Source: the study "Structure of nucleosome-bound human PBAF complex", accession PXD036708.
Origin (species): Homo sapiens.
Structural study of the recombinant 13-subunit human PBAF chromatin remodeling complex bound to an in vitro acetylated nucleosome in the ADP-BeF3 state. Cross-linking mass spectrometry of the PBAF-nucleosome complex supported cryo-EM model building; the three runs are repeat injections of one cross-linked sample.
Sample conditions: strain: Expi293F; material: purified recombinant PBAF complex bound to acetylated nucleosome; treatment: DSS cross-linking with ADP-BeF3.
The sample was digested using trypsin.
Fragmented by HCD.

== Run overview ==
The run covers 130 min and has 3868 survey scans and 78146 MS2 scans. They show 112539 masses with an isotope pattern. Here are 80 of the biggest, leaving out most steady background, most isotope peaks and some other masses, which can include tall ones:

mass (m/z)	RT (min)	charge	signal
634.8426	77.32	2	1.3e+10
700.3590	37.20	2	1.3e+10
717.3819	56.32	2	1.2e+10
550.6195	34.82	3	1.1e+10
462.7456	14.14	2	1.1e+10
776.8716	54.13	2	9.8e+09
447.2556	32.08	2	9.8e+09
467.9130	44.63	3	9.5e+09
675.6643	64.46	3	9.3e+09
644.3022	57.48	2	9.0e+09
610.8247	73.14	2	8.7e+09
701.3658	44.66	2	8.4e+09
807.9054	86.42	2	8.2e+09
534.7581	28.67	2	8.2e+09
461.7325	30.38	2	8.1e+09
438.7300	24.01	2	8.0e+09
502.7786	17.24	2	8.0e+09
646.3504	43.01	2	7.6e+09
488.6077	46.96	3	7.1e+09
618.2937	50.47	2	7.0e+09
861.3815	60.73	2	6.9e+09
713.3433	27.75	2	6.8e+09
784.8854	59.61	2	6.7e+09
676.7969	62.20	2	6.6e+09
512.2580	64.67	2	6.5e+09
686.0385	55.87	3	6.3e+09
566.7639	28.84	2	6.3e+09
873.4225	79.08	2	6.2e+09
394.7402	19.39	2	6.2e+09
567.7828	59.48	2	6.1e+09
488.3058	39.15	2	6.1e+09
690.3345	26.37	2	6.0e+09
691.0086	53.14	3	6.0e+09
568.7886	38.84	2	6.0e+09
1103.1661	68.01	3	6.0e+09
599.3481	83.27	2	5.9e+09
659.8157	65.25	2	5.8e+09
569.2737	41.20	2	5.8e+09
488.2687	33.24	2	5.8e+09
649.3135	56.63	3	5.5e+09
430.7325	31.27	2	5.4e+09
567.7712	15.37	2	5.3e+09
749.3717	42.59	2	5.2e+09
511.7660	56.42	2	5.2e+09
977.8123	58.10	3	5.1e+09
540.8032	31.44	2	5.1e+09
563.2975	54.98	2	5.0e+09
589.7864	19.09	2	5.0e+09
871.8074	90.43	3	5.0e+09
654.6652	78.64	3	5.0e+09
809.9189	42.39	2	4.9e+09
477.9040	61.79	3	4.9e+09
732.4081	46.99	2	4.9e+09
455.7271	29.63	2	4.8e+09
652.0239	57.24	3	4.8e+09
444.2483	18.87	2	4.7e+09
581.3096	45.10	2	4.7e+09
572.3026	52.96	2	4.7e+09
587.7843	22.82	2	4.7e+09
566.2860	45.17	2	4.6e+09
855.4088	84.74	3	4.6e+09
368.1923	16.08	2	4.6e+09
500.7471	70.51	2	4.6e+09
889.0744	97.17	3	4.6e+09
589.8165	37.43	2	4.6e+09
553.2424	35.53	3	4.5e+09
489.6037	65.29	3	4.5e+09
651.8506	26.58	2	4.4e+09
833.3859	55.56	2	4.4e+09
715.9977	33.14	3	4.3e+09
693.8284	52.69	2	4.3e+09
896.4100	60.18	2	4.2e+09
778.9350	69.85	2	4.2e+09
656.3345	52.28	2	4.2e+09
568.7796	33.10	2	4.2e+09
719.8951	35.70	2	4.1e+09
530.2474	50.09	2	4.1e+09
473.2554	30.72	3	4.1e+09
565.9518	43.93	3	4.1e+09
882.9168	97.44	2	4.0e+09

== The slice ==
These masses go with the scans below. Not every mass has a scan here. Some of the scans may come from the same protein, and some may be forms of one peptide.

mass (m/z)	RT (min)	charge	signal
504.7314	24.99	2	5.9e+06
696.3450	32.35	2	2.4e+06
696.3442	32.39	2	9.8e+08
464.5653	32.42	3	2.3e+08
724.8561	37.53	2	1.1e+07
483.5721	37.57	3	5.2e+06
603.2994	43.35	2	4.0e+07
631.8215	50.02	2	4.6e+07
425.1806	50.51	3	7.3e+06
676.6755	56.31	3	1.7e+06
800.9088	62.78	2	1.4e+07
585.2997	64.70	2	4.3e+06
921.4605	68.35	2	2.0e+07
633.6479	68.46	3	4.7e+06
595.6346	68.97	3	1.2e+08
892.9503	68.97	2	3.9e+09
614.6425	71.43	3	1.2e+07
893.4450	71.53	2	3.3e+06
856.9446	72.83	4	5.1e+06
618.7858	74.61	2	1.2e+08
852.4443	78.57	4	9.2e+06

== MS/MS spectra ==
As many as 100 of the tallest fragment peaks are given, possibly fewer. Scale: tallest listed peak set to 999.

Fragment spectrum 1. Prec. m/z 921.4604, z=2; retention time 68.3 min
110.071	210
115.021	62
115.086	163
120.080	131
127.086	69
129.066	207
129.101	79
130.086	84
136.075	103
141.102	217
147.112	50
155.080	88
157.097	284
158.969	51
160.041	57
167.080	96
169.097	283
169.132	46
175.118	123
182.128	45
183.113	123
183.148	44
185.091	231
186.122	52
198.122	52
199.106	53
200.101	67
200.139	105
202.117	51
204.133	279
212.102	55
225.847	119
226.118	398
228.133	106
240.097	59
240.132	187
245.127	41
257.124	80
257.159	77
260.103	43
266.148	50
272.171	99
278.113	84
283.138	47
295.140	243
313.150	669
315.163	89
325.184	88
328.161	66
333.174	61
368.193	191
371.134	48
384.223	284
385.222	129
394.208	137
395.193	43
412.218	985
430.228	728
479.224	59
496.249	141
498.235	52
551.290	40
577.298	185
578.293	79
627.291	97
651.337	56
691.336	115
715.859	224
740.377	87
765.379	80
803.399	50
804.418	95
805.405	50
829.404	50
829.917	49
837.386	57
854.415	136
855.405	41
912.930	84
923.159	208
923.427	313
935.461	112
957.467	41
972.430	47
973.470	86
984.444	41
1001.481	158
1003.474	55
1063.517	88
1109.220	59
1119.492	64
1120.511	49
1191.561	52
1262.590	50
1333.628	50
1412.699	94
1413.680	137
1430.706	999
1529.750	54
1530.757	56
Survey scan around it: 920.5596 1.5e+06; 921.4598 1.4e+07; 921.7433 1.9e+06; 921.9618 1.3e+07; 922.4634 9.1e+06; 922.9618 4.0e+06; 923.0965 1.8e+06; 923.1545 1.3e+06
Interpreted peaks: 120.080 -> Imm-F, 129.101 -> y1-18, 130.086 -> y1-17, 141.102 -> int. PA-28, 147.112 -> y1, 157.097 -> a2, 167.080 -> b2-18, 169.097 -> int. PA, 185.091 -> b2, 198.122 -> int. PQ-28, 200.101 -> int. AQ, 200.139 -> int. QV-28, 226.118 -> int. PQ, 228.133 -> int. QV, 240.132 -> int. PAA, 245.127 -> int. FP, 257.124 -> int. QQ, 260.103 -> int. QM, 295.140 -> b3-18, 313.150 -> b3, 315.163 -> y2-18, 325.184 -> int. PQV, 328.161 -> int. AQQ, 333.174 -> y2, 368.193 -> int. PAAQ, 384.223 -> a4, 394.208 -> b4-18, 395.193 -> b4-17, 412.218 -> b4, 430.228 -> y3, 496.249 -> int. PAAQQ, 577.298 -> y4, 627.291 -> int. PAAQQM, 651.337 -> b7, 691.336 -> y5, 715.859 -> y12^2, 765.379 -> y13^2, 804.418 -> y6, 829.404 -> y14^2, 912.930 -> precursor-17^2, 935.461 -> y7, 1063.517 -> y8, 1191.561 -> y9, 1333.628 -> y11, 1412.699 -> b13, 1413.680 -> y12-17, 1430.706 -> y12, 1529.750 -> y13, 1530.757 -> y13 iso1
Potential peptides:
- SPQVPAAQQMLNFPE(cam)K: tentative, 60%
- SPQVPAAQQMLNFPEK(cam): doubtful, 15%
Positional isomers that this scan does not fully resolve.
From: SWI/SNF complex subunit SMARCC1 (SMARCC1, Q92922), if the peptide is right

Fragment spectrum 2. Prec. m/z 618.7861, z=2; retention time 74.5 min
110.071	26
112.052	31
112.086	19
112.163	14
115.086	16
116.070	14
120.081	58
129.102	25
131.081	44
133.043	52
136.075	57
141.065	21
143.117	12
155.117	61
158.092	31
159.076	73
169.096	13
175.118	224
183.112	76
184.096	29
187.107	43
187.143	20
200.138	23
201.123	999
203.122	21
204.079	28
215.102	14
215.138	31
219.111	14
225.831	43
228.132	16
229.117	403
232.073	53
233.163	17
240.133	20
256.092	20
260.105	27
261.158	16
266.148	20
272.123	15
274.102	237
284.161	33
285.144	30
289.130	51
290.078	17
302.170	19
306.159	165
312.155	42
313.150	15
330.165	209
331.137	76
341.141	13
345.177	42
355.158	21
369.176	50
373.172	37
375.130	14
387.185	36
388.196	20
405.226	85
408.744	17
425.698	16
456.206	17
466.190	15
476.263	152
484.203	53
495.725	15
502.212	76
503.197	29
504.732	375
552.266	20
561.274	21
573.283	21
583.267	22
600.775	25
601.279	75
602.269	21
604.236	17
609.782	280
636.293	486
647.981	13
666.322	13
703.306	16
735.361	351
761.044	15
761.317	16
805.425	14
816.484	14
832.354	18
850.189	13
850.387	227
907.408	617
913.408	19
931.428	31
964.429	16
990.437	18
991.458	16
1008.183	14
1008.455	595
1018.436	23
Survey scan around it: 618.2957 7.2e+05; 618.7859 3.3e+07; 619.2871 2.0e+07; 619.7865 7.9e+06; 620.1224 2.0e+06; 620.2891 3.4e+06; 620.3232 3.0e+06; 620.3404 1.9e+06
Interpreted peaks: 112.086 -> Imm-R-17, 131.081 -> int. TG-28, 133.043 -> Imm-C(cam), 141.065 -> int. TG-18, 158.092 -> y1-17, 159.076 -> int. TG, 175.118 -> y1, 187.107 -> int. DV-28, 187.143 -> int. LT-28, 201.123 -> a2, 204.079 -> int. C(cam)A-28, 215.102 -> int. DV, 215.138 -> int. LT, 229.117 -> b2, 232.073 -> int. C(cam)A, 256.092 -> int. TGD-18, 260.105 -> int. VC(cam), 272.123 -> int. GDV, 274.102 -> int. TGD, 289.130 -> y2-17, 302.170 -> a3, 306.159 -> y2, 312.155 -> b3-18, 330.165 -> b3, 369.176 -> b4-18, 373.172 -> int. TGDV, 375.130 -> int. DVC(cam), 387.185 -> b4, 388.196 -> y3-17, 405.226 -> y3, 425.698 -> y7^2, 476.263 -> y4, 484.203 -> b5-18, 495.725 -> y9-18^2, 502.212 -> b5, 504.732 -> y9^2, 552.266 -> y10-18^2, 561.274 -> y10^2, 573.283 -> a6, 583.267 -> b6-18, 601.279 -> b6, 609.782 -> precursor-18^2, 636.293 -> y5, 735.361 -> y6, 761.317 -> b7, 832.354 -> b8, 850.387 -> y7, 907.408 -> y8, 913.408 -> b9-18, 990.437 -> y9-18, 1008.455 -> y9
Potential peptides:
- N(deam)LTGDVC(cam)AVMR: confident, 99%
From: SWI/SNF complex subunit SMARCC1 (SMARCC1, Q92922)

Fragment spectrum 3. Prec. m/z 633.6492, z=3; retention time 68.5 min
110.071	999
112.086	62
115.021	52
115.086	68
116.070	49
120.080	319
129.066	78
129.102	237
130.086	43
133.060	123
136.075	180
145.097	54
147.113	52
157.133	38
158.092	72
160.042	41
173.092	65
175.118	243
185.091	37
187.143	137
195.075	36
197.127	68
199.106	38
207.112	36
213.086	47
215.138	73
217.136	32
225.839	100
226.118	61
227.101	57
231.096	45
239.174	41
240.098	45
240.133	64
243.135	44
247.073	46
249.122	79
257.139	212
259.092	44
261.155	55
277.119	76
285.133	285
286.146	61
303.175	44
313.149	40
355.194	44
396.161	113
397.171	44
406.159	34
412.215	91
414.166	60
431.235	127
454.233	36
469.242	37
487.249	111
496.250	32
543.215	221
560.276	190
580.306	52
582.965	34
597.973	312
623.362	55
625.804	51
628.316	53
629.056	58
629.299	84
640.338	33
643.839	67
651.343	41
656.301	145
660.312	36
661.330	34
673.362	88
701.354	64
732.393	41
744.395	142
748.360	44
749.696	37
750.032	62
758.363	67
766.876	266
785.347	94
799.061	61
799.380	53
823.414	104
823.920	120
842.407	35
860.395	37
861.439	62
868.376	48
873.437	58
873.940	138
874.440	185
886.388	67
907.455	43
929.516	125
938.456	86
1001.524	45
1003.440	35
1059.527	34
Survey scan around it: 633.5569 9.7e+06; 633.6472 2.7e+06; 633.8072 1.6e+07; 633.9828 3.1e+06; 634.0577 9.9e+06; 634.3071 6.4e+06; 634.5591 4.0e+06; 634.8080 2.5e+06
Interpreted peaks: 120.080 -> Imm-F, 133.060 -> y1, 185.091 -> b2, 261.155 -> y2, 313.149 -> b3, 412.215 -> b4, 469.242 -> y4-18, 487.249 -> y4, 580.306 -> b6, 651.343 -> b7, 660.312 -> y11^2, 748.360 -> y6, 861.439 -> y7, 907.455 -> b9
Potential peptides:
- SPQVPAAQQMLNFPEKN: fairly confident, 90%
From: SWI/SNF complex subunit SMARCC1 (SMARCC1, Q92922)

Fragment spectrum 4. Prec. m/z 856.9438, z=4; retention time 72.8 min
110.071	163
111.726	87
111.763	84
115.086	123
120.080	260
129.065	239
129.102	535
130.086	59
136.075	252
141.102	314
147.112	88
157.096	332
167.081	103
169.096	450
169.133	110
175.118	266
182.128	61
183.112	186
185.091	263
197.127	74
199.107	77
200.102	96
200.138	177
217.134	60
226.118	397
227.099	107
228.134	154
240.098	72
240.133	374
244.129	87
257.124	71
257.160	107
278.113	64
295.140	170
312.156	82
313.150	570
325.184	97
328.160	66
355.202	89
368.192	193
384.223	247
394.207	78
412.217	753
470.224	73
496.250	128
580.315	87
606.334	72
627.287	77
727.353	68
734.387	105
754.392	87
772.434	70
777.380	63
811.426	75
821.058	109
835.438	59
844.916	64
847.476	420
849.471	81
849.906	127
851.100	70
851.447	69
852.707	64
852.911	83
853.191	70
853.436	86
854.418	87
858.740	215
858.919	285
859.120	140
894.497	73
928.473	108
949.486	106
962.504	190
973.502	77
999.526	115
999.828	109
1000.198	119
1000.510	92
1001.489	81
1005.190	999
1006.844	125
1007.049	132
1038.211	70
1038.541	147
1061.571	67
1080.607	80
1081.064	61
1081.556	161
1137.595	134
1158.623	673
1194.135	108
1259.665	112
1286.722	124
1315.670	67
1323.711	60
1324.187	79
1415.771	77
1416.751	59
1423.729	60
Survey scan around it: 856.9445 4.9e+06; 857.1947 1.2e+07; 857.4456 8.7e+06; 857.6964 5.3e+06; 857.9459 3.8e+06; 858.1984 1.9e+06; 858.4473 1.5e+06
Against scan 3, this peptide measures about 1525.82 Da heavier. Shared peaks include that scan's b2, b3, b4 and b6.
Interpreted peaks: 120.080 -> Imm-F, 141.102 -> int. PA-28, 157.096 -> a2, 167.081 -> b2-18, 169.096 -> int. PA, 169.133 -> int. VP-28, 175.118 -> y1, 185.091 -> b2, 197.127 -> int. VP, 200.102 -> int. AQ, 200.138 -> int. QV-28, 226.118 -> int. PQ, 228.134 -> int. QV, 240.133 -> int. PAA, 244.129 -> int. KN(deam), 257.124 -> int. QQ, 295.140 -> b3-18, 312.156 -> int. PVD, 313.150 -> b3, 325.184 -> int. PQV, 328.160 -> int. AQQ, 368.192 -> int. PAAQ, 384.223 -> a4, 394.207 -> b4-18, 412.217 -> b4, 470.224 -> int. PEKN(deam), 496.250 -> int. PAAQQ, 580.315 -> b6, 606.334 -> y5, 627.287 -> int. PAAQQM, 734.387 -> y6, 772.434 -> y13^2, 847.476 -> y7, 962.504 -> y8, 1005.190 -> y26^3, 1007.049 -> y17^2, 1038.211 -> y27^3, 1038.541 -> y27^3 iso1, 1061.571 -> y9, 1137.595 -> y19^2, 1158.623 -> y10, 1194.135 -> y20^2, 1259.665 -> y21^2, 1286.722 -> y11, 1415.771 -> y12
Potential peptides:
- SPQVPAAQQMLNFPEKN(deam)KEKPVDLQNFGLR: fairly confident, 85%
- SPQVPAAQQMLN(deam)FPEKNKEKPVDLQNFGLR: doubtful, 10%
Positional isomers that this scan does not fully resolve.
From: SWI/SNF complex subunit SMARCC1 (SMARCC1, Q92922)

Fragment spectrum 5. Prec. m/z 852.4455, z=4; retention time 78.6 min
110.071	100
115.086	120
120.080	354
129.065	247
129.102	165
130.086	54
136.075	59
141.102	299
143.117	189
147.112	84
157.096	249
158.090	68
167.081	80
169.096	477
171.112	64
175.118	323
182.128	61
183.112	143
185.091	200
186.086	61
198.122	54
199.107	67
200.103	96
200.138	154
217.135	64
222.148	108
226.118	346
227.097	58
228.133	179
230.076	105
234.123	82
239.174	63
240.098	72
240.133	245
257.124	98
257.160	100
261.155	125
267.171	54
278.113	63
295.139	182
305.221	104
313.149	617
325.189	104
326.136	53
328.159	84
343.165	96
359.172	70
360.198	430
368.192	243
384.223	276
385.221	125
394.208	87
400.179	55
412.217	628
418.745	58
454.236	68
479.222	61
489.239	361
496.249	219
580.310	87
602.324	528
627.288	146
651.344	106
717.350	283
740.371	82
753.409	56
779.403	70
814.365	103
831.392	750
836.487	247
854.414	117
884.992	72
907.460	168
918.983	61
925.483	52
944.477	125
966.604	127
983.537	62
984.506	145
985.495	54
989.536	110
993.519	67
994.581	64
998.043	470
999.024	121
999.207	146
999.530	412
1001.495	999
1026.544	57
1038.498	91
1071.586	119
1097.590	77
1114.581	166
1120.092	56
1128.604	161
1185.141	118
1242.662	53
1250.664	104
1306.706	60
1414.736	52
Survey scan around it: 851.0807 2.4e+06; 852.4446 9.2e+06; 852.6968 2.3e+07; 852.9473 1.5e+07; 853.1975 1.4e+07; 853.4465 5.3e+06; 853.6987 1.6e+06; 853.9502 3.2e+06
Interpreted peaks: 120.080 -> Imm-F, 157.096 -> a2, 158.090 -> y1-17, 167.081 -> b2-18, 175.118 -> y1, 185.091 -> b2, 240.133 -> int. PAA, 295.139 -> b3-18, 313.149 -> b3, 328.159 -> int. AQQ, 359.172 -> int. MLN, 368.192 -> int. PAAQ, 384.223 -> a4, 394.208 -> b4-18, 412.217 -> b4, 496.249 -> int. PAAQQ, 580.310 -> b6, 627.288 -> int. PAAQQM, 651.344 -> b7, 779.403 -> b8, 884.992 -> y15^2, 907.460 -> b9, 944.477 -> y8-18, 989.536 -> y17-17^2, 998.043 -> y17^2, 1038.498 -> b10, 1071.586 -> y18^2, 1120.092 -> y19-17^2, 1128.604 -> y19^2, 1185.141 -> y20^2, 1250.664 -> y21^2
Potential peptides:
- SPQVPAAQQMLNFPEKN(-nh3)KEKPVDLQNFGLR: doubtful, 15%
- SPQVPAAQQMLNFPEKNKEKPVDLQN(-nh3)FGLR: doubtful, 15%
- SPQVPAAQQMLNFPEKNKEKPVDLQ(-nh3)NFGLR: doubtful, 5%
Positional isomers that this scan does not fully resolve.
From: SWI/SNF complex subunit SMARCC1 (SMARCC1, Q92922), if the peptide is right

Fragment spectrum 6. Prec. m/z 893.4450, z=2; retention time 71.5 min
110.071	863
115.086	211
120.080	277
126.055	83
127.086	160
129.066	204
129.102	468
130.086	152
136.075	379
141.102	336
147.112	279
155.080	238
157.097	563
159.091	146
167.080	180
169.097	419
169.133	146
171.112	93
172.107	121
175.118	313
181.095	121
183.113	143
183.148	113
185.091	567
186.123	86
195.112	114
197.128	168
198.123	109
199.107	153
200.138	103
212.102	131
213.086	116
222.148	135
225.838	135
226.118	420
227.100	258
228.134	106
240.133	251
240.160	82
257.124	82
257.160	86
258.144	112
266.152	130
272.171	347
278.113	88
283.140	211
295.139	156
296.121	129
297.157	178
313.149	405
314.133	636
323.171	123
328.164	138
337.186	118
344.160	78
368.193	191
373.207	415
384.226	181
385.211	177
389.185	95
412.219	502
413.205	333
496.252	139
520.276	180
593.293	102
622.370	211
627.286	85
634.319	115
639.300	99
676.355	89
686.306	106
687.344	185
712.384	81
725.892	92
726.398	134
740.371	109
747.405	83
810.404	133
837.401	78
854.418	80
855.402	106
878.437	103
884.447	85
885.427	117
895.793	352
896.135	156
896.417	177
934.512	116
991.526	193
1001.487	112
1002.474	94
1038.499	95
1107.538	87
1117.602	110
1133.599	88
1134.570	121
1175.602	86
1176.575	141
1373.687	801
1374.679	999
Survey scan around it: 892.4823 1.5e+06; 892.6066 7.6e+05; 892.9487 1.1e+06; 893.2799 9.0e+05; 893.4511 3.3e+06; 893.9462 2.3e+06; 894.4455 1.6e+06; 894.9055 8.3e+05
Interpreted peaks: 120.080 -> Imm-F, 129.102 -> y1-18, 130.086 -> y1-17, 147.112 -> y1, 157.097 -> a2, 167.080 -> b2-18, 185.091 -> b2, 240.133 -> int. PAA, 258.144 -> y2-18, 295.139 -> b3-18, 296.121 -> b3-17, 313.149 -> b3, 368.193 -> int. PAAQ, 373.207 -> y3, 384.226 -> a4, 412.219 -> b4, 496.252 -> int. PAAQQ, 520.276 -> y4, 627.286 -> int. PAAQQM, 634.319 -> y5, 687.344 -> y12^2, 747.405 -> y6, 878.437 -> y7, 884.447 -> precursor-17^2, 1038.499 -> b10, 1134.570 -> y9, 1373.687 -> y12, 1374.679 -> y12 iso1
Potential peptides:
- SPQVPAAQQMLNFPEK picked at isotope +1: fairly confident, 90%
From: SWI/SNF complex subunit SMARCC1 (SMARCC1, Q92922)

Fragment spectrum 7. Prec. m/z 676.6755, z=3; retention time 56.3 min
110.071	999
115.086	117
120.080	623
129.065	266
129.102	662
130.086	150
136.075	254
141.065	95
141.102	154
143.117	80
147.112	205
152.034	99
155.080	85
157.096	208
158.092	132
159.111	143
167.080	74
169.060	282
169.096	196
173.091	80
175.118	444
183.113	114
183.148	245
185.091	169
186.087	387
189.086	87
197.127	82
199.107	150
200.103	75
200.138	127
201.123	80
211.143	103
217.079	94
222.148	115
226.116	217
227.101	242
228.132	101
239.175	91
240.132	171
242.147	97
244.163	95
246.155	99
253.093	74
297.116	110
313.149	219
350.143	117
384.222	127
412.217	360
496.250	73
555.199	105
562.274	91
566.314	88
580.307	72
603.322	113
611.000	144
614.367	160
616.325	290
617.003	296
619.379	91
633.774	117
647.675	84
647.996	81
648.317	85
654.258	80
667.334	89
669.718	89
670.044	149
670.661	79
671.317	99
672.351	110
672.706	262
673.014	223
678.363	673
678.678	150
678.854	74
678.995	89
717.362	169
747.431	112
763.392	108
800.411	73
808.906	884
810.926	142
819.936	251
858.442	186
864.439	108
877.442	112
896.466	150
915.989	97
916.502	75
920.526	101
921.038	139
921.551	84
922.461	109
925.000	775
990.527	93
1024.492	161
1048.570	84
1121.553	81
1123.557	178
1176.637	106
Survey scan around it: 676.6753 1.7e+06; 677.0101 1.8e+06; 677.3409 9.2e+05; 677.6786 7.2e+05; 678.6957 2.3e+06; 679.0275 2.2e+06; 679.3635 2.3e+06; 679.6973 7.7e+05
Relative to scan 4, the neutral mass is about 1396.74 Da lighter. Recurring here: that scan's b2, b3, b4 and b6.
Interpreted peaks: 120.080 -> Imm-F, 129.102 -> y1-18, 130.086 -> y1-17, 147.112 -> y1, 157.096 -> a2, 167.080 -> b2-18, 185.091 -> b2, 240.132 -> int. PAA, 313.149 -> b3, 384.222 -> a4, 412.217 -> b4, 496.250 -> int. PAAQQ, 580.307 -> b6, 616.325 -> y5, 763.392 -> y6, 808.906 -> y14^2, 858.442 -> y15^2, 877.442 -> y7, 922.461 -> y16^2, 990.527 -> y8, 1121.553 -> y9
Potential peptides:
- SPQVPAAQQMLNFPEKN(deam)K: fairly confident, 95%
From: SWI/SNF complex subunit SMARCC1 (SMARCC1, Q92922)

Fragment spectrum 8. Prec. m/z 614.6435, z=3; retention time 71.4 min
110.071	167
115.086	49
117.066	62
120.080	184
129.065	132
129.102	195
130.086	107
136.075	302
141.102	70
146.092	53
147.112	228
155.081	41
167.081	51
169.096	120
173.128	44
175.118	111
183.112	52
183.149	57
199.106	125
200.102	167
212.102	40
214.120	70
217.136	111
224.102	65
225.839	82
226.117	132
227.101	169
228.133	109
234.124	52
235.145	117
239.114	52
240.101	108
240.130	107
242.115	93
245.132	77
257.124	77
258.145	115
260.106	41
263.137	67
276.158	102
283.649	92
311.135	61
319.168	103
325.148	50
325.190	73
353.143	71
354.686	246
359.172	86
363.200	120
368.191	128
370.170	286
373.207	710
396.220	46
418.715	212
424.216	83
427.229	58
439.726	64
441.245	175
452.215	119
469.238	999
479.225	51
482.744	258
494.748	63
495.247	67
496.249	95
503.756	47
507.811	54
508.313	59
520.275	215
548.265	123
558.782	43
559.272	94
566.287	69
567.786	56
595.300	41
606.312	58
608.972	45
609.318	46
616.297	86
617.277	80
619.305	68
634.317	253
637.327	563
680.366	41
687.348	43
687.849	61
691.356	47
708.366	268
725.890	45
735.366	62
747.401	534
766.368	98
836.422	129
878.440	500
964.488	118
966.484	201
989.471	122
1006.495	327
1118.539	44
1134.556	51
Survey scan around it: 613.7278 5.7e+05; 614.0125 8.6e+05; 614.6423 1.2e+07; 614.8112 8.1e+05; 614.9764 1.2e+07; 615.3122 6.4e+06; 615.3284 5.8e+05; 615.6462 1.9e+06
Interpreted peaks: 117.066 -> a1, 120.080 -> Imm-F, 129.102 -> y1-18, 130.086 -> y1-17, 141.102 -> int. PA-28, 147.112 -> y1, 169.096 -> int. PA, 199.106 -> int. PE-28, 200.102 -> int. AQ, 214.120 -> a2, 217.136 -> int. ML-28, 224.102 -> b2-18, 226.117 -> int. PQ, 227.101 -> int. PE, 228.133 -> int. QV, 242.115 -> b2, 245.132 -> int. ML, 257.124 -> int. QQ, 258.145 -> y2-18, 260.106 -> int. QM, 276.158 -> y2, 353.143 -> b3-17, 359.172 -> int. MLN, 368.191 -> int. PAAQ, 370.170 -> b3, 373.207 -> y3, 396.220 -> int. QVPA, 439.726 -> y7^2, 441.245 -> a4, 452.215 -> b4-17, 469.238 -> b4, 494.748 -> y8-18^2, 495.247 -> y8-17^2, 496.249 -> int. PAAQQ, 503.756 -> y8^2, 520.275 -> y4, 558.782 -> y9-18^2, 559.272 -> y9-17^2, 566.287 -> b5, 567.786 -> y9^2, 608.972 -> precursor-17^3, 616.297 -> y5-18, 634.317 -> y5, 637.327 -> b6, 680.366 -> a7, 687.348 -> y12^2, 687.849 -> y12^2 iso1, 708.366 -> b7, 747.401 -> y6, 836.422 -> b8, 878.440 -> y7, 964.488 -> b9, 989.471 -> y8-17, 1006.495 -> y8, 1134.556 -> y9
Potential peptides:
- (cam)-SPQVPAAQQMLNFPEK: leaning, 65%
From: SWI/SNF complex subunit SMARCC1 (SMARCC1, Q92922), if the peptide is right

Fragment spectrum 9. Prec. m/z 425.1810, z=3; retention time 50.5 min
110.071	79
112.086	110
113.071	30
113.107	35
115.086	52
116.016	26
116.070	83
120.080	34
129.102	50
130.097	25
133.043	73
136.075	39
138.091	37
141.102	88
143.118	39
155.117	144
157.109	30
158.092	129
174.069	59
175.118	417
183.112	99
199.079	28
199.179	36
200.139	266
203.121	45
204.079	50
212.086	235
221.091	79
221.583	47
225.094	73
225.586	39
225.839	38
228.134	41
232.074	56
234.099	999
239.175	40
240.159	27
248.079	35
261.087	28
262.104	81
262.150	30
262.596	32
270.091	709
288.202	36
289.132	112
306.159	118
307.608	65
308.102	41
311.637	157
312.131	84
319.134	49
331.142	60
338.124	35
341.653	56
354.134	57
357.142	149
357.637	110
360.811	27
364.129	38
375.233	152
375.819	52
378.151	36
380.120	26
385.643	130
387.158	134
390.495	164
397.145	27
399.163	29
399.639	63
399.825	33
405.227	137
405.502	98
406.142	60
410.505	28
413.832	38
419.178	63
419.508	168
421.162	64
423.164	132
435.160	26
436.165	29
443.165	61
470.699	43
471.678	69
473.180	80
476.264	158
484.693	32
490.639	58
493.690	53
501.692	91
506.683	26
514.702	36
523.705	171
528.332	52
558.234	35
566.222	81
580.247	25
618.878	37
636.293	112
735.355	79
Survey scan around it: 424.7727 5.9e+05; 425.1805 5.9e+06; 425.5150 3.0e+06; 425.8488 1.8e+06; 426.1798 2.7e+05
Against scan 2, the neutral mass is about 36.96 Da heavier. The peaks in common include scan 2's y1, y2, y3, y4, y5 and y6.
Interpreted peaks: 112.086 -> Imm-R-17, 133.043 -> Imm-C(cam), 157.109 -> y1-18, 158.092 -> y1-17, 175.118 -> y1, 200.139 -> a2, 228.134 -> b2, 289.132 -> y2-17, 306.159 -> y2, 331.142 -> int. VC(cam)A, 405.227 -> y3, 419.178 -> precursor-18^3, 419.508 -> precursor-17^3, 473.180 -> y8^2, 476.264 -> y4, 514.702 -> y9-18^2, 523.705 -> y9^2, 580.247 -> y10^2, 636.293 -> y5, 735.355 -> y6
Potential peptides:
- NLTGDVC(cam)AVMR with a calcium ion in place of two protons (+37.947 Da); the site is not settled: fairly confident, 90%
From: SWI/SNF complex subunit SMARCC1 (SMARCC1, Q92922)

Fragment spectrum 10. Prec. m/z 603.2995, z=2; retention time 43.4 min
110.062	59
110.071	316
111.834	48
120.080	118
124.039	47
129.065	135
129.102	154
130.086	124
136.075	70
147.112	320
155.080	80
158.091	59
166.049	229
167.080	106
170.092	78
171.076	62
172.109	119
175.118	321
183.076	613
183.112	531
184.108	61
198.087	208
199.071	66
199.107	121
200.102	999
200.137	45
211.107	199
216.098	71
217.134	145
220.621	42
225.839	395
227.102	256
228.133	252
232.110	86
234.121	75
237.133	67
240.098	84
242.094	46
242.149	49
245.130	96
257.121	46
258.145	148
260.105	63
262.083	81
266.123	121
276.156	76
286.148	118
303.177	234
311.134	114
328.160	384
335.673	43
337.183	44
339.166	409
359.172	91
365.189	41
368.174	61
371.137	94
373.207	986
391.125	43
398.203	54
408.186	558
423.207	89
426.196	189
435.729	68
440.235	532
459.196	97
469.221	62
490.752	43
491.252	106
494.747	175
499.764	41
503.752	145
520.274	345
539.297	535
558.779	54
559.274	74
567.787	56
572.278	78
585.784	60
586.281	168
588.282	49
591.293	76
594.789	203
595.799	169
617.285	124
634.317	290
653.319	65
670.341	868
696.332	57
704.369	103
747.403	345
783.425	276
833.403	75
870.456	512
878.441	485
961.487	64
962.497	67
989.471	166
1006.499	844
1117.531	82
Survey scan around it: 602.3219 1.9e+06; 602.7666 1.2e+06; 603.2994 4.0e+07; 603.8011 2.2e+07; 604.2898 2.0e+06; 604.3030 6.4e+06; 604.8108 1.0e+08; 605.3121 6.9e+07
Interpreted peaks: 120.080 -> Imm-F, 129.102 -> y1-18, 130.086 -> y1-17, 147.112 -> y1, 172.109 -> a2, 183.076 -> b2-17, 199.107 -> int. PE-28, 200.102 -> b2, 200.137 -> int. LN-28, 227.102 -> int. PE, 228.133 -> int. LN, 232.110 -> int. QM-28, 245.130 -> int. ML, 257.121 -> int. QQ, 258.145 -> y2-18, 260.105 -> int. QM, 276.156 -> y2, 311.134 -> b3-17, 328.160 -> b3, 359.172 -> int. MLN, 373.207 -> y3, 459.196 -> b4, 494.747 -> y8-18^2, 503.752 -> y8^2, 520.274 -> y4, 558.779 -> y9-18^2, 559.274 -> y9-17^2, 567.787 -> y9^2, 572.278 -> b5, 594.789 -> precursor-17^2, 617.285 -> y5-17, 634.317 -> y5, 747.403 -> y6, 878.441 -> y7, 989.471 -> y8-17, 1006.499 -> y8, 1117.531 -> y9-17
Potential peptides:
- AQQMLNFPEK: confident, 99%
From: SWI/SNF complex subunit SMARCC1 (SMARCC1, Q92922)

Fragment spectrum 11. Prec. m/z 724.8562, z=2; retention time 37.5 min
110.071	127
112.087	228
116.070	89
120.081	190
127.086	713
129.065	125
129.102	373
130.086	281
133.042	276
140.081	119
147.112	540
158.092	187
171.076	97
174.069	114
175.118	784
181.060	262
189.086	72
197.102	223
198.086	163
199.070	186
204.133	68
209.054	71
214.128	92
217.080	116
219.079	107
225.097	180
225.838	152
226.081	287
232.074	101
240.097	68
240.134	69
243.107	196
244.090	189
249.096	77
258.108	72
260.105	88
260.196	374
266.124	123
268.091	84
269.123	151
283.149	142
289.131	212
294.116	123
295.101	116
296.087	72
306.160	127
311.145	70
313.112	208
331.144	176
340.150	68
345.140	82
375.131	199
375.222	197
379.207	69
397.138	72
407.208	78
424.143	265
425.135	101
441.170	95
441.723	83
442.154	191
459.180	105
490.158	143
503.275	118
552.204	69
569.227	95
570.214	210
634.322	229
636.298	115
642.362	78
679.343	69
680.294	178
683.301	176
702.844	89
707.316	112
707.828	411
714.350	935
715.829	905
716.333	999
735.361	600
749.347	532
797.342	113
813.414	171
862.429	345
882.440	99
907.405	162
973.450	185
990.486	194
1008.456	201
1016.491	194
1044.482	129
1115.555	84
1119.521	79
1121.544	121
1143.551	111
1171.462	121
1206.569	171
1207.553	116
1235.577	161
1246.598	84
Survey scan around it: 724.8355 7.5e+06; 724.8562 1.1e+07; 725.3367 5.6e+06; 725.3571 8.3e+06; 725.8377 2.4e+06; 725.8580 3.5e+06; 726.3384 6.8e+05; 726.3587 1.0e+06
Compared with scan 9, this peptide measures about 175.18 Da heavier. The peaks in common include that scan's y1, y2, y5 and y6.
Interpreted peaks: 112.087 -> Imm-R-17, 133.042 -> Imm-C(cam), 158.092 -> y1-17, 175.118 -> y1, 214.128 -> b1, 289.131 -> y2-17, 306.160 -> y2, 311.145 -> b2-17, 331.144 -> int. VC(cam)A, 375.131 -> int. DVC(cam), 407.208 -> b7^2, 636.298 -> y5, 714.350 -> b6, 716.333 -> precursor-17^2, 735.361 -> y6, 813.414 -> b7, 907.405 -> y8, 973.450 -> b8, 1008.456 -> y9, 1016.491 -> a9, 1044.482 -> b9, 1115.555 -> a10, 1121.544 -> y10, 1143.551 -> b10, 1235.577 -> y11
Potential peptides:
- (cam)-RNLTGDVC(cam)AVMR: fairly confident, 85%
From: SWI/SNF complex subunit SMARCC1 (SMARCC1, Q92922)

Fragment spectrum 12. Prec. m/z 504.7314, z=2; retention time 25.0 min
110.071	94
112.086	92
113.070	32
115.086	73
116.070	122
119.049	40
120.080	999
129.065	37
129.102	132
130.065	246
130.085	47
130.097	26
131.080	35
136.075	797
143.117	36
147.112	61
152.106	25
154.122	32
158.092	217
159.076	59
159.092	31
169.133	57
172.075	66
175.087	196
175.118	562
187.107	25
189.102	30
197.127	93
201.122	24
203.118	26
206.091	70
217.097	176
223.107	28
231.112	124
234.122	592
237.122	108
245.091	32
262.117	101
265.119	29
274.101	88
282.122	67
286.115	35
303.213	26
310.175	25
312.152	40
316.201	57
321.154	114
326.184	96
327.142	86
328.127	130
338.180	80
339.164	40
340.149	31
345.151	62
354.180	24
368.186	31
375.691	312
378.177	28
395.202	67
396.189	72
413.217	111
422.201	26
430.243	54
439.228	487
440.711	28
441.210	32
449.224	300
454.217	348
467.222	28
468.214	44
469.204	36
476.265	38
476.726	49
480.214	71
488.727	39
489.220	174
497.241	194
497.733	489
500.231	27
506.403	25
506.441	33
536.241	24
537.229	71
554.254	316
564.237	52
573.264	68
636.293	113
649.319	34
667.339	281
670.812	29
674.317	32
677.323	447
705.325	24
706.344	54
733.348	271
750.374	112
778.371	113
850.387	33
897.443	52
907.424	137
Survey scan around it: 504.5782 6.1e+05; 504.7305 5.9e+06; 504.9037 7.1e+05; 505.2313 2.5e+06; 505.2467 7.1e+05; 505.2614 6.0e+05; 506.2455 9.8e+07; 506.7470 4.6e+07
Against scan 11, the neutral mass is about 440.25 Da lighter. Recurring here: that scan's y1, y5 and y8. Moved by the same mass: scan 11's b6 to 274.101 (b3 here).
Interpreted peaks: 112.086 -> Imm-R-17, 131.080 -> a2, 158.092 -> y1-17, 159.076 -> b2, 175.118 -> y1, 274.101 -> b3, 368.186 -> y6^2, 454.217 -> y8^2, 476.265 -> y4, 636.293 -> y5, 850.387 -> y7, 907.424 -> y8
Potential peptides:
- TGDVC(cam)AVMR: leaning, 70%
From: SWI/SNF complex subunit SMARCC1 (SMARCC1, Q92922), if the peptide is right

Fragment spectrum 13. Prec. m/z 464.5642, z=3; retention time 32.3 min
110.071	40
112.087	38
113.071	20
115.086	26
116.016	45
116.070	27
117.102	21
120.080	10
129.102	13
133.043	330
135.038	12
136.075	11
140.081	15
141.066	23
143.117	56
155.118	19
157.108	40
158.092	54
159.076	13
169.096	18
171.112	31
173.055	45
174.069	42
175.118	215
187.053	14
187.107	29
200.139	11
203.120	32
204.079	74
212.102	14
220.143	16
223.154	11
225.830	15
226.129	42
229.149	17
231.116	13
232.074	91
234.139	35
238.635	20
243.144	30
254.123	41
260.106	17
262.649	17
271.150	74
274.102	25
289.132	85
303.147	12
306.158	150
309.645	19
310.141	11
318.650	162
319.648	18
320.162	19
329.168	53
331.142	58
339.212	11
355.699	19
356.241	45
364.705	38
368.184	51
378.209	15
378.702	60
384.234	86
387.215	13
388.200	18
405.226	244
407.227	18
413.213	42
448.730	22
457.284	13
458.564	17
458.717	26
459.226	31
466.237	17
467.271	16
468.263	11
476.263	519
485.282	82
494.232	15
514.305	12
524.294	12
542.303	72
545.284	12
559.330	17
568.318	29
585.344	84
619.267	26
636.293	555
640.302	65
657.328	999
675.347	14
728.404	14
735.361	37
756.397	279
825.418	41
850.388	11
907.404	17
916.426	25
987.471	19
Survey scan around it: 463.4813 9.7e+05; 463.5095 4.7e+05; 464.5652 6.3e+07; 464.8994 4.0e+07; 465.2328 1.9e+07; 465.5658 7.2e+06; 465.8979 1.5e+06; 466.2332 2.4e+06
Compared with scan 11, the neutral mass is about 57.03 Da lighter. Shared peaks include scan 11's y1, y2, y5, y6 and y8. Moved by the same mass, divided by the ion's charge: that scan's b6 to 657.328, b7 to 756.397, b7^2 to 378.702, b8 to 916.426, b9 to 987.471.
Interpreted peaks: 112.087 -> Imm-R-17, 133.043 -> Imm-C(cam), 141.066 -> int. TG-18, 143.117 -> int. AV-28, 157.108 -> y1-18, 158.092 -> y1-17, 159.076 -> int. TG, 171.112 -> int. AV, 173.055 -> int. GD, 175.118 -> y1, 203.120 -> int. VM-28, 204.079 -> int. C(cam)A-28, 231.116 -> int. VM, 232.074 -> int. C(cam)A, 234.139 -> b4-18^2, 238.635 -> y4^2, 243.144 -> b4^2, 254.123 -> b2-17, 260.106 -> int. VC(cam), 262.649 -> b5-18^2, 271.150 -> b2, 274.102 -> int. TGD, 289.132 -> y2-17, 306.158 -> y2, 310.141 -> y5-17^2, 318.650 -> y5^2, 320.162 -> b6-18^2, 329.168 -> b6^2, 331.142 -> int. VC(cam)A, 356.241 -> a3, 368.184 -> y6^2, 378.702 -> b7^2, 384.234 -> b3, 387.215 -> y3-18, 388.200 -> y3-17, 405.226 -> y3, 457.284 -> a4, 458.564 -> precursor-18^3, 458.717 -> b8^2, 467.271 -> b4-18, 476.263 -> y4, 485.282 -> b4, 494.232 -> b9^2, 514.305 -> a5, 524.294 -> b5-18, 542.303 -> b5, 619.267 -> y5-17, 636.293 -> y5, 640.302 -> b6-17, 657.328 -> b6, 728.404 -> a7, 735.361 -> y6, 756.397 -> b7, 850.388 -> y7, 907.404 -> y8, 916.426 -> b8, 987.471 -> b9
Potential peptides:
- RNLTGDVC(cam)AVMR: confident, 99%
From: SWI/SNF complex subunit SMARCC1 (SMARCC1, Q92922)

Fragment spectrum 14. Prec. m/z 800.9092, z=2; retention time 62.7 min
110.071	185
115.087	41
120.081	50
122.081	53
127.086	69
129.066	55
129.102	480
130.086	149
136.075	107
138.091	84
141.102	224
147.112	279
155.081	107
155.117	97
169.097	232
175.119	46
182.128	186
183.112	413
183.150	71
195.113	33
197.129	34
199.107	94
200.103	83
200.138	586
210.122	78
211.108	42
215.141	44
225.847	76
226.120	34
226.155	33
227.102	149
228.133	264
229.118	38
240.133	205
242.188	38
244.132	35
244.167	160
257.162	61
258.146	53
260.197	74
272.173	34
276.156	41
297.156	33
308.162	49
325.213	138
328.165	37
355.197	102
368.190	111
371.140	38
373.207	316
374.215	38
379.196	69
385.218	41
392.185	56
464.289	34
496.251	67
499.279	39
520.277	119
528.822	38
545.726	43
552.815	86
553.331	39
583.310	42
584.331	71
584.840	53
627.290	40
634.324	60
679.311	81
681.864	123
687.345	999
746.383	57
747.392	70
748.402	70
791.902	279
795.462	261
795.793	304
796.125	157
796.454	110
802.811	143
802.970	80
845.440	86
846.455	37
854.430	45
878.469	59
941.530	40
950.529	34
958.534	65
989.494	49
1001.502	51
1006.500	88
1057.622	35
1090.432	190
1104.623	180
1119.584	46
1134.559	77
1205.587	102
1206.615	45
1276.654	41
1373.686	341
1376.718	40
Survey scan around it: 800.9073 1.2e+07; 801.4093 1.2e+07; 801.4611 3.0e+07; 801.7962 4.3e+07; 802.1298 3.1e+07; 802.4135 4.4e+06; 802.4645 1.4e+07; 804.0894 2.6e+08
Against scan 10, the neutral mass is about 395.22 Da heavier. Shared peaks include that scan's y1, y2, y3, y4, y5, y6 and y8. Moved by the same mass: scan 10's b4 to 854.430 (b8 here).
Interpreted peaks: 120.081 -> Imm-F, 129.102 -> y1-18, 130.086 -> y1-17, 147.112 -> y1, 200.138 -> a2, 210.122 -> b2-18, 211.108 -> b2-17, 228.133 -> b2, 240.133 -> int. PAA, 258.146 -> y2-18, 276.156 -> y2, 308.162 -> b3-17, 355.197 -> y3-18, 368.190 -> int. PAAQ, 373.207 -> y3, 379.196 -> b4-17, 496.251 -> int. PAAQQ, 520.277 -> y4, 627.290 -> int. PAAQQM, 634.324 -> y5, 687.345 -> y12^2, 747.392 -> y6, 791.902 -> precursor-18^2, 854.430 -> b8, 1006.500 -> y8, 1134.559 -> y9, 1205.587 -> y10, 1276.654 -> y11, 1373.686 -> y12
Potential peptides:
- QVPAAQQMLNFPEK: confident, 99%
From: SWI/SNF complex subunit SMARCC1 (SMARCC1, Q92922)

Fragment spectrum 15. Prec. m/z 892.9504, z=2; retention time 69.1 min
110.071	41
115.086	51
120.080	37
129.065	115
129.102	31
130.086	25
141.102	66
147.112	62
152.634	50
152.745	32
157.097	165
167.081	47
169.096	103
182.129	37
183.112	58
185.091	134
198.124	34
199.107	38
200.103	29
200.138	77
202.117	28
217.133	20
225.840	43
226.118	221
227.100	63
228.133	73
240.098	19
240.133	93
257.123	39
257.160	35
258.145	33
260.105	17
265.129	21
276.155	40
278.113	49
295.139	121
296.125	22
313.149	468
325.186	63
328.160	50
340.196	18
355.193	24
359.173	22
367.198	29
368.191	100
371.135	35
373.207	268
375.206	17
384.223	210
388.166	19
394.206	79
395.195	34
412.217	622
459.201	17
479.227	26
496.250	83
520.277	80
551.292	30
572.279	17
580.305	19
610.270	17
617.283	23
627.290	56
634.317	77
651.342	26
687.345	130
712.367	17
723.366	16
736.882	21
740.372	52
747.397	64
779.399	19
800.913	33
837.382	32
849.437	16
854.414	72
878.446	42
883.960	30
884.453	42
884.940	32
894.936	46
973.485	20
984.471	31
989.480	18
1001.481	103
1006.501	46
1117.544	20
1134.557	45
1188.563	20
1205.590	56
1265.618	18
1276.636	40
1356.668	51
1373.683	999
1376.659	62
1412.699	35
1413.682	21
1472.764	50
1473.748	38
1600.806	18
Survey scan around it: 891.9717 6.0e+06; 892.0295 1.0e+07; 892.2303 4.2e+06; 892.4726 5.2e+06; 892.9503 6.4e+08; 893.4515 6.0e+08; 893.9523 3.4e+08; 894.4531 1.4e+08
Compared with scan 3, the neutral mass is about 114.04 Da lighter. Recurring here: scan 3's b2, b3, b4, b6 and b7. Moved by the same mass: scan 3's y2 to 147.112 (y1 here), y4 to 373.207 (y3 here), y6 to 634.317 (y5 here), y7 to 747.397 (y6 here).
Interpreted peaks: 120.080 -> Imm-F, 129.102 -> y1-18, 130.086 -> y1-17, 141.102 -> int. PA-28, 147.112 -> y1, 157.097 -> a2, 167.081 -> b2-18, 169.096 -> int. PA, 185.091 -> b2, 198.124 -> int. PQ-28, 199.107 -> int. PE-28, 200.103 -> int. AQ, 200.138 -> int. QV-28, 226.118 -> int. PQ, 227.100 -> int. PE, 228.133 -> int. QV, 240.133 -> int. PAA, 257.123 -> int. QQ, 258.145 -> y2-18, 260.105 -> int. QM, 276.155 -> y2, 295.139 -> b3-18, 296.125 -> b3-17, 313.149 -> b3, 325.186 -> int. PQV, 328.160 -> int. AQQ, 355.193 -> y3-18, 359.173 -> int. MLN, 368.191 -> int. PAAQ, 373.207 -> y3, 384.223 -> a4, 388.166 -> int. QQM, 394.206 -> b4-18, 395.195 -> b4-17, 412.217 -> b4, 459.201 -> int. AQQM, 496.250 -> int. PAAQQ, 520.277 -> y4, 580.305 -> b6, 617.283 -> y5-17, 627.290 -> int. PAAQQM, 634.317 -> y5, 651.342 -> b7, 687.345 -> y12^2, 736.882 -> y13^2, 747.397 -> y6, 779.399 -> b8, 800.913 -> y14^2, 849.437 -> y15^2, 878.446 -> y7, 883.960 -> precursor-18^2, 884.453 -> precursor-17^2, 989.480 -> y8-17, 1006.501 -> y8, 1117.544 -> y9-17, 1134.557 -> y9, 1188.563 -> y10-17, 1205.590 -> y10, 1265.618 -> b12, 1276.636 -> y11, 1356.668 -> y12-17, 1373.683 -> y12, 1412.699 -> b13, 1472.764 -> y13, 1600.806 -> y14
Potential peptides:
- SPQVPAAQQMLNFPEK: confident, 99%
From: SWI/SNF complex subunit SMARCC1 (SMARCC1, Q92922)

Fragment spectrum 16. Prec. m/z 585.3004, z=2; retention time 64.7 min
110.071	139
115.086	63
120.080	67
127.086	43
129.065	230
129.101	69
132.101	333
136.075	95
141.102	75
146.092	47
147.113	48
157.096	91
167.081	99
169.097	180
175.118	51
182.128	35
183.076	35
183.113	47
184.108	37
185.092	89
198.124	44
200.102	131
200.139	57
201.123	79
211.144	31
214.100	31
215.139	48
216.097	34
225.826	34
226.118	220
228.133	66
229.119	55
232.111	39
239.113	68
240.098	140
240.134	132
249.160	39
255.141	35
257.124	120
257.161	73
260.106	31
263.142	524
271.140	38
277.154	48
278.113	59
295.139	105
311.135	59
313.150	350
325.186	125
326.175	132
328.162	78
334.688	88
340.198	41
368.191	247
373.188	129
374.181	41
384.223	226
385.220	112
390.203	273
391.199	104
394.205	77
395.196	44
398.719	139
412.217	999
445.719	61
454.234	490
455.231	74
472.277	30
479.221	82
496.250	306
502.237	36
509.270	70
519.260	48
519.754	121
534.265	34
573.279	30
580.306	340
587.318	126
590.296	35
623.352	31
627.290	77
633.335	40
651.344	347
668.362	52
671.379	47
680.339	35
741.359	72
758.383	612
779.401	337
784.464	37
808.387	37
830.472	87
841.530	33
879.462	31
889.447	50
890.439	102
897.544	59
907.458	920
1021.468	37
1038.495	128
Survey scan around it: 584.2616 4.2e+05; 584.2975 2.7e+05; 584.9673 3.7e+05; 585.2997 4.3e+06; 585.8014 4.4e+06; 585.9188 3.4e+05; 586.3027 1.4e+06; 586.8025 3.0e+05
Against scan 15, the neutral mass is about 615.30 Da lighter. Shared peaks include that scan's b2, b3, b4, b6, b7 and b8. Shifted by that mass: that scan's y6 to 132.101 (y1 here), y7 to 263.142 (y2 here), y8 to 391.199 (y3 here), y9 to 519.260 (y4 here), y10 to 590.296 (y5 here).
Interpreted peaks: 132.101 -> y1, 141.102 -> int. PA-28, 157.096 -> a2, 167.081 -> b2-18, 169.097 -> int. PA, 185.092 -> b2, 198.124 -> int. PQ-28, 200.102 -> int. AQ, 200.139 -> int. QV-28, 226.118 -> int. PQ, 228.133 -> int. QV, 232.111 -> int. QM-28, 240.134 -> int. PAA, 257.124 -> int. QQ, 260.106 -> int. QM, 263.142 -> y2, 271.140 -> int. AAQ, 295.139 -> b3-18, 313.150 -> b3, 325.186 -> int. PQV, 328.162 -> int. AQQ, 368.191 -> int. PAAQ, 373.188 -> y3-18, 384.223 -> a4, 391.199 -> y3, 394.205 -> b4-18, 412.217 -> b4, 496.250 -> int. PAAQQ, 509.270 -> b5, 519.260 -> y4, 580.306 -> b6, 590.296 -> y5, 623.352 -> a7, 627.290 -> int. PAAQQM, 633.335 -> b7-18, 651.344 -> b7, 741.359 -> y7-17, 758.383 -> y7, 779.401 -> b8, 879.462 -> a9, 889.447 -> b9-18, 890.439 -> b9-17, 907.458 -> b9, 1021.468 -> b10-17, 1038.495 -> b10
Potential peptides:
- SPQVPAAQQML: confident, 98%
From: SWI/SNF complex subunit SMARCC1 (SMARCC1, Q92922)

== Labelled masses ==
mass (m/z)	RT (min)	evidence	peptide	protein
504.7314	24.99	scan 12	TGDVC(cam)AVMR (uncertain)	SMARCC1, if the peptide is right
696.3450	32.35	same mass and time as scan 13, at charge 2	RNLTGDVC(cam)AVMR	SMARCC1
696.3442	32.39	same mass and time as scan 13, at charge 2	RNLTGDVC(cam)AVMR	SMARCC1
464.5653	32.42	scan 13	RNLTGDVC(cam)AVMR	SMARCC1
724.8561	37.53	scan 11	(cam)-RNLTGDVC(cam)AVMR	SMARCC1
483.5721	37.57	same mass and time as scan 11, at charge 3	(cam)-RNLTGDVC(cam)AVMR	SMARCC1
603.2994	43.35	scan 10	AQQMLNFPEK	SMARCC1
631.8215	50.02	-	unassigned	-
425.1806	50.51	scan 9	NLTGDVC(cam)AVMR, carrying a calcium ion in place of two protons (+37.947 Da) at an undetermined site	SMARCC1
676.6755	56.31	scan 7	SPQVPAAQQMLNFPEKN(deam)K	SMARCC1
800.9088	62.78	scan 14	QVPAAQQMLNFPEK	SMARCC1
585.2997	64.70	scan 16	SPQVPAAQQML	SMARCC1
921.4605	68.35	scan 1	SPQVPAAQQMLNFPE(cam)K (uncertain)	SMARCC1, if the peptide is right
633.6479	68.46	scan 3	SPQVPAAQQMLNFPEKN	SMARCC1
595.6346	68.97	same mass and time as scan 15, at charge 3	SPQVPAAQQMLNFPEK	SMARCC1
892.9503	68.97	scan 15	SPQVPAAQQMLNFPEK	SMARCC1
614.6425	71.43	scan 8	(cam)-SPQVPAAQQMLNFPEK (uncertain)	SMARCC1, if the peptide is right
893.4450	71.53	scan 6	SPQVPAAQQMLNFPEK picked at isotope +1	SMARCC1
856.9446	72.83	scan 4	SPQVPAAQQMLNFPEKN(deam)KEKPVDLQNFGLR (site uncertain)	SMARCC1
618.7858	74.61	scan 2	N(deam)LTGDVC(cam)AVMR	SMARCC1
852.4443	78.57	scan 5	SPQVPAAQQMLNFPEKN(-nh3)KEKPVDLQNFGLR (only a guess)	SMARCC1, if the peptide is right

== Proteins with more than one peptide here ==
- Scans 2, 3, 4, 6, 7, 9, 10, 11, 13, 14, 15 and 16: 9 peptides of SWI/SNF complex subunit SMARCC1 (SMARCC1, Q92922). These scans cover residues 513-524 and 573-602 of its 1105 residues. Scans 1, 5, 8 and 12 may belong here too.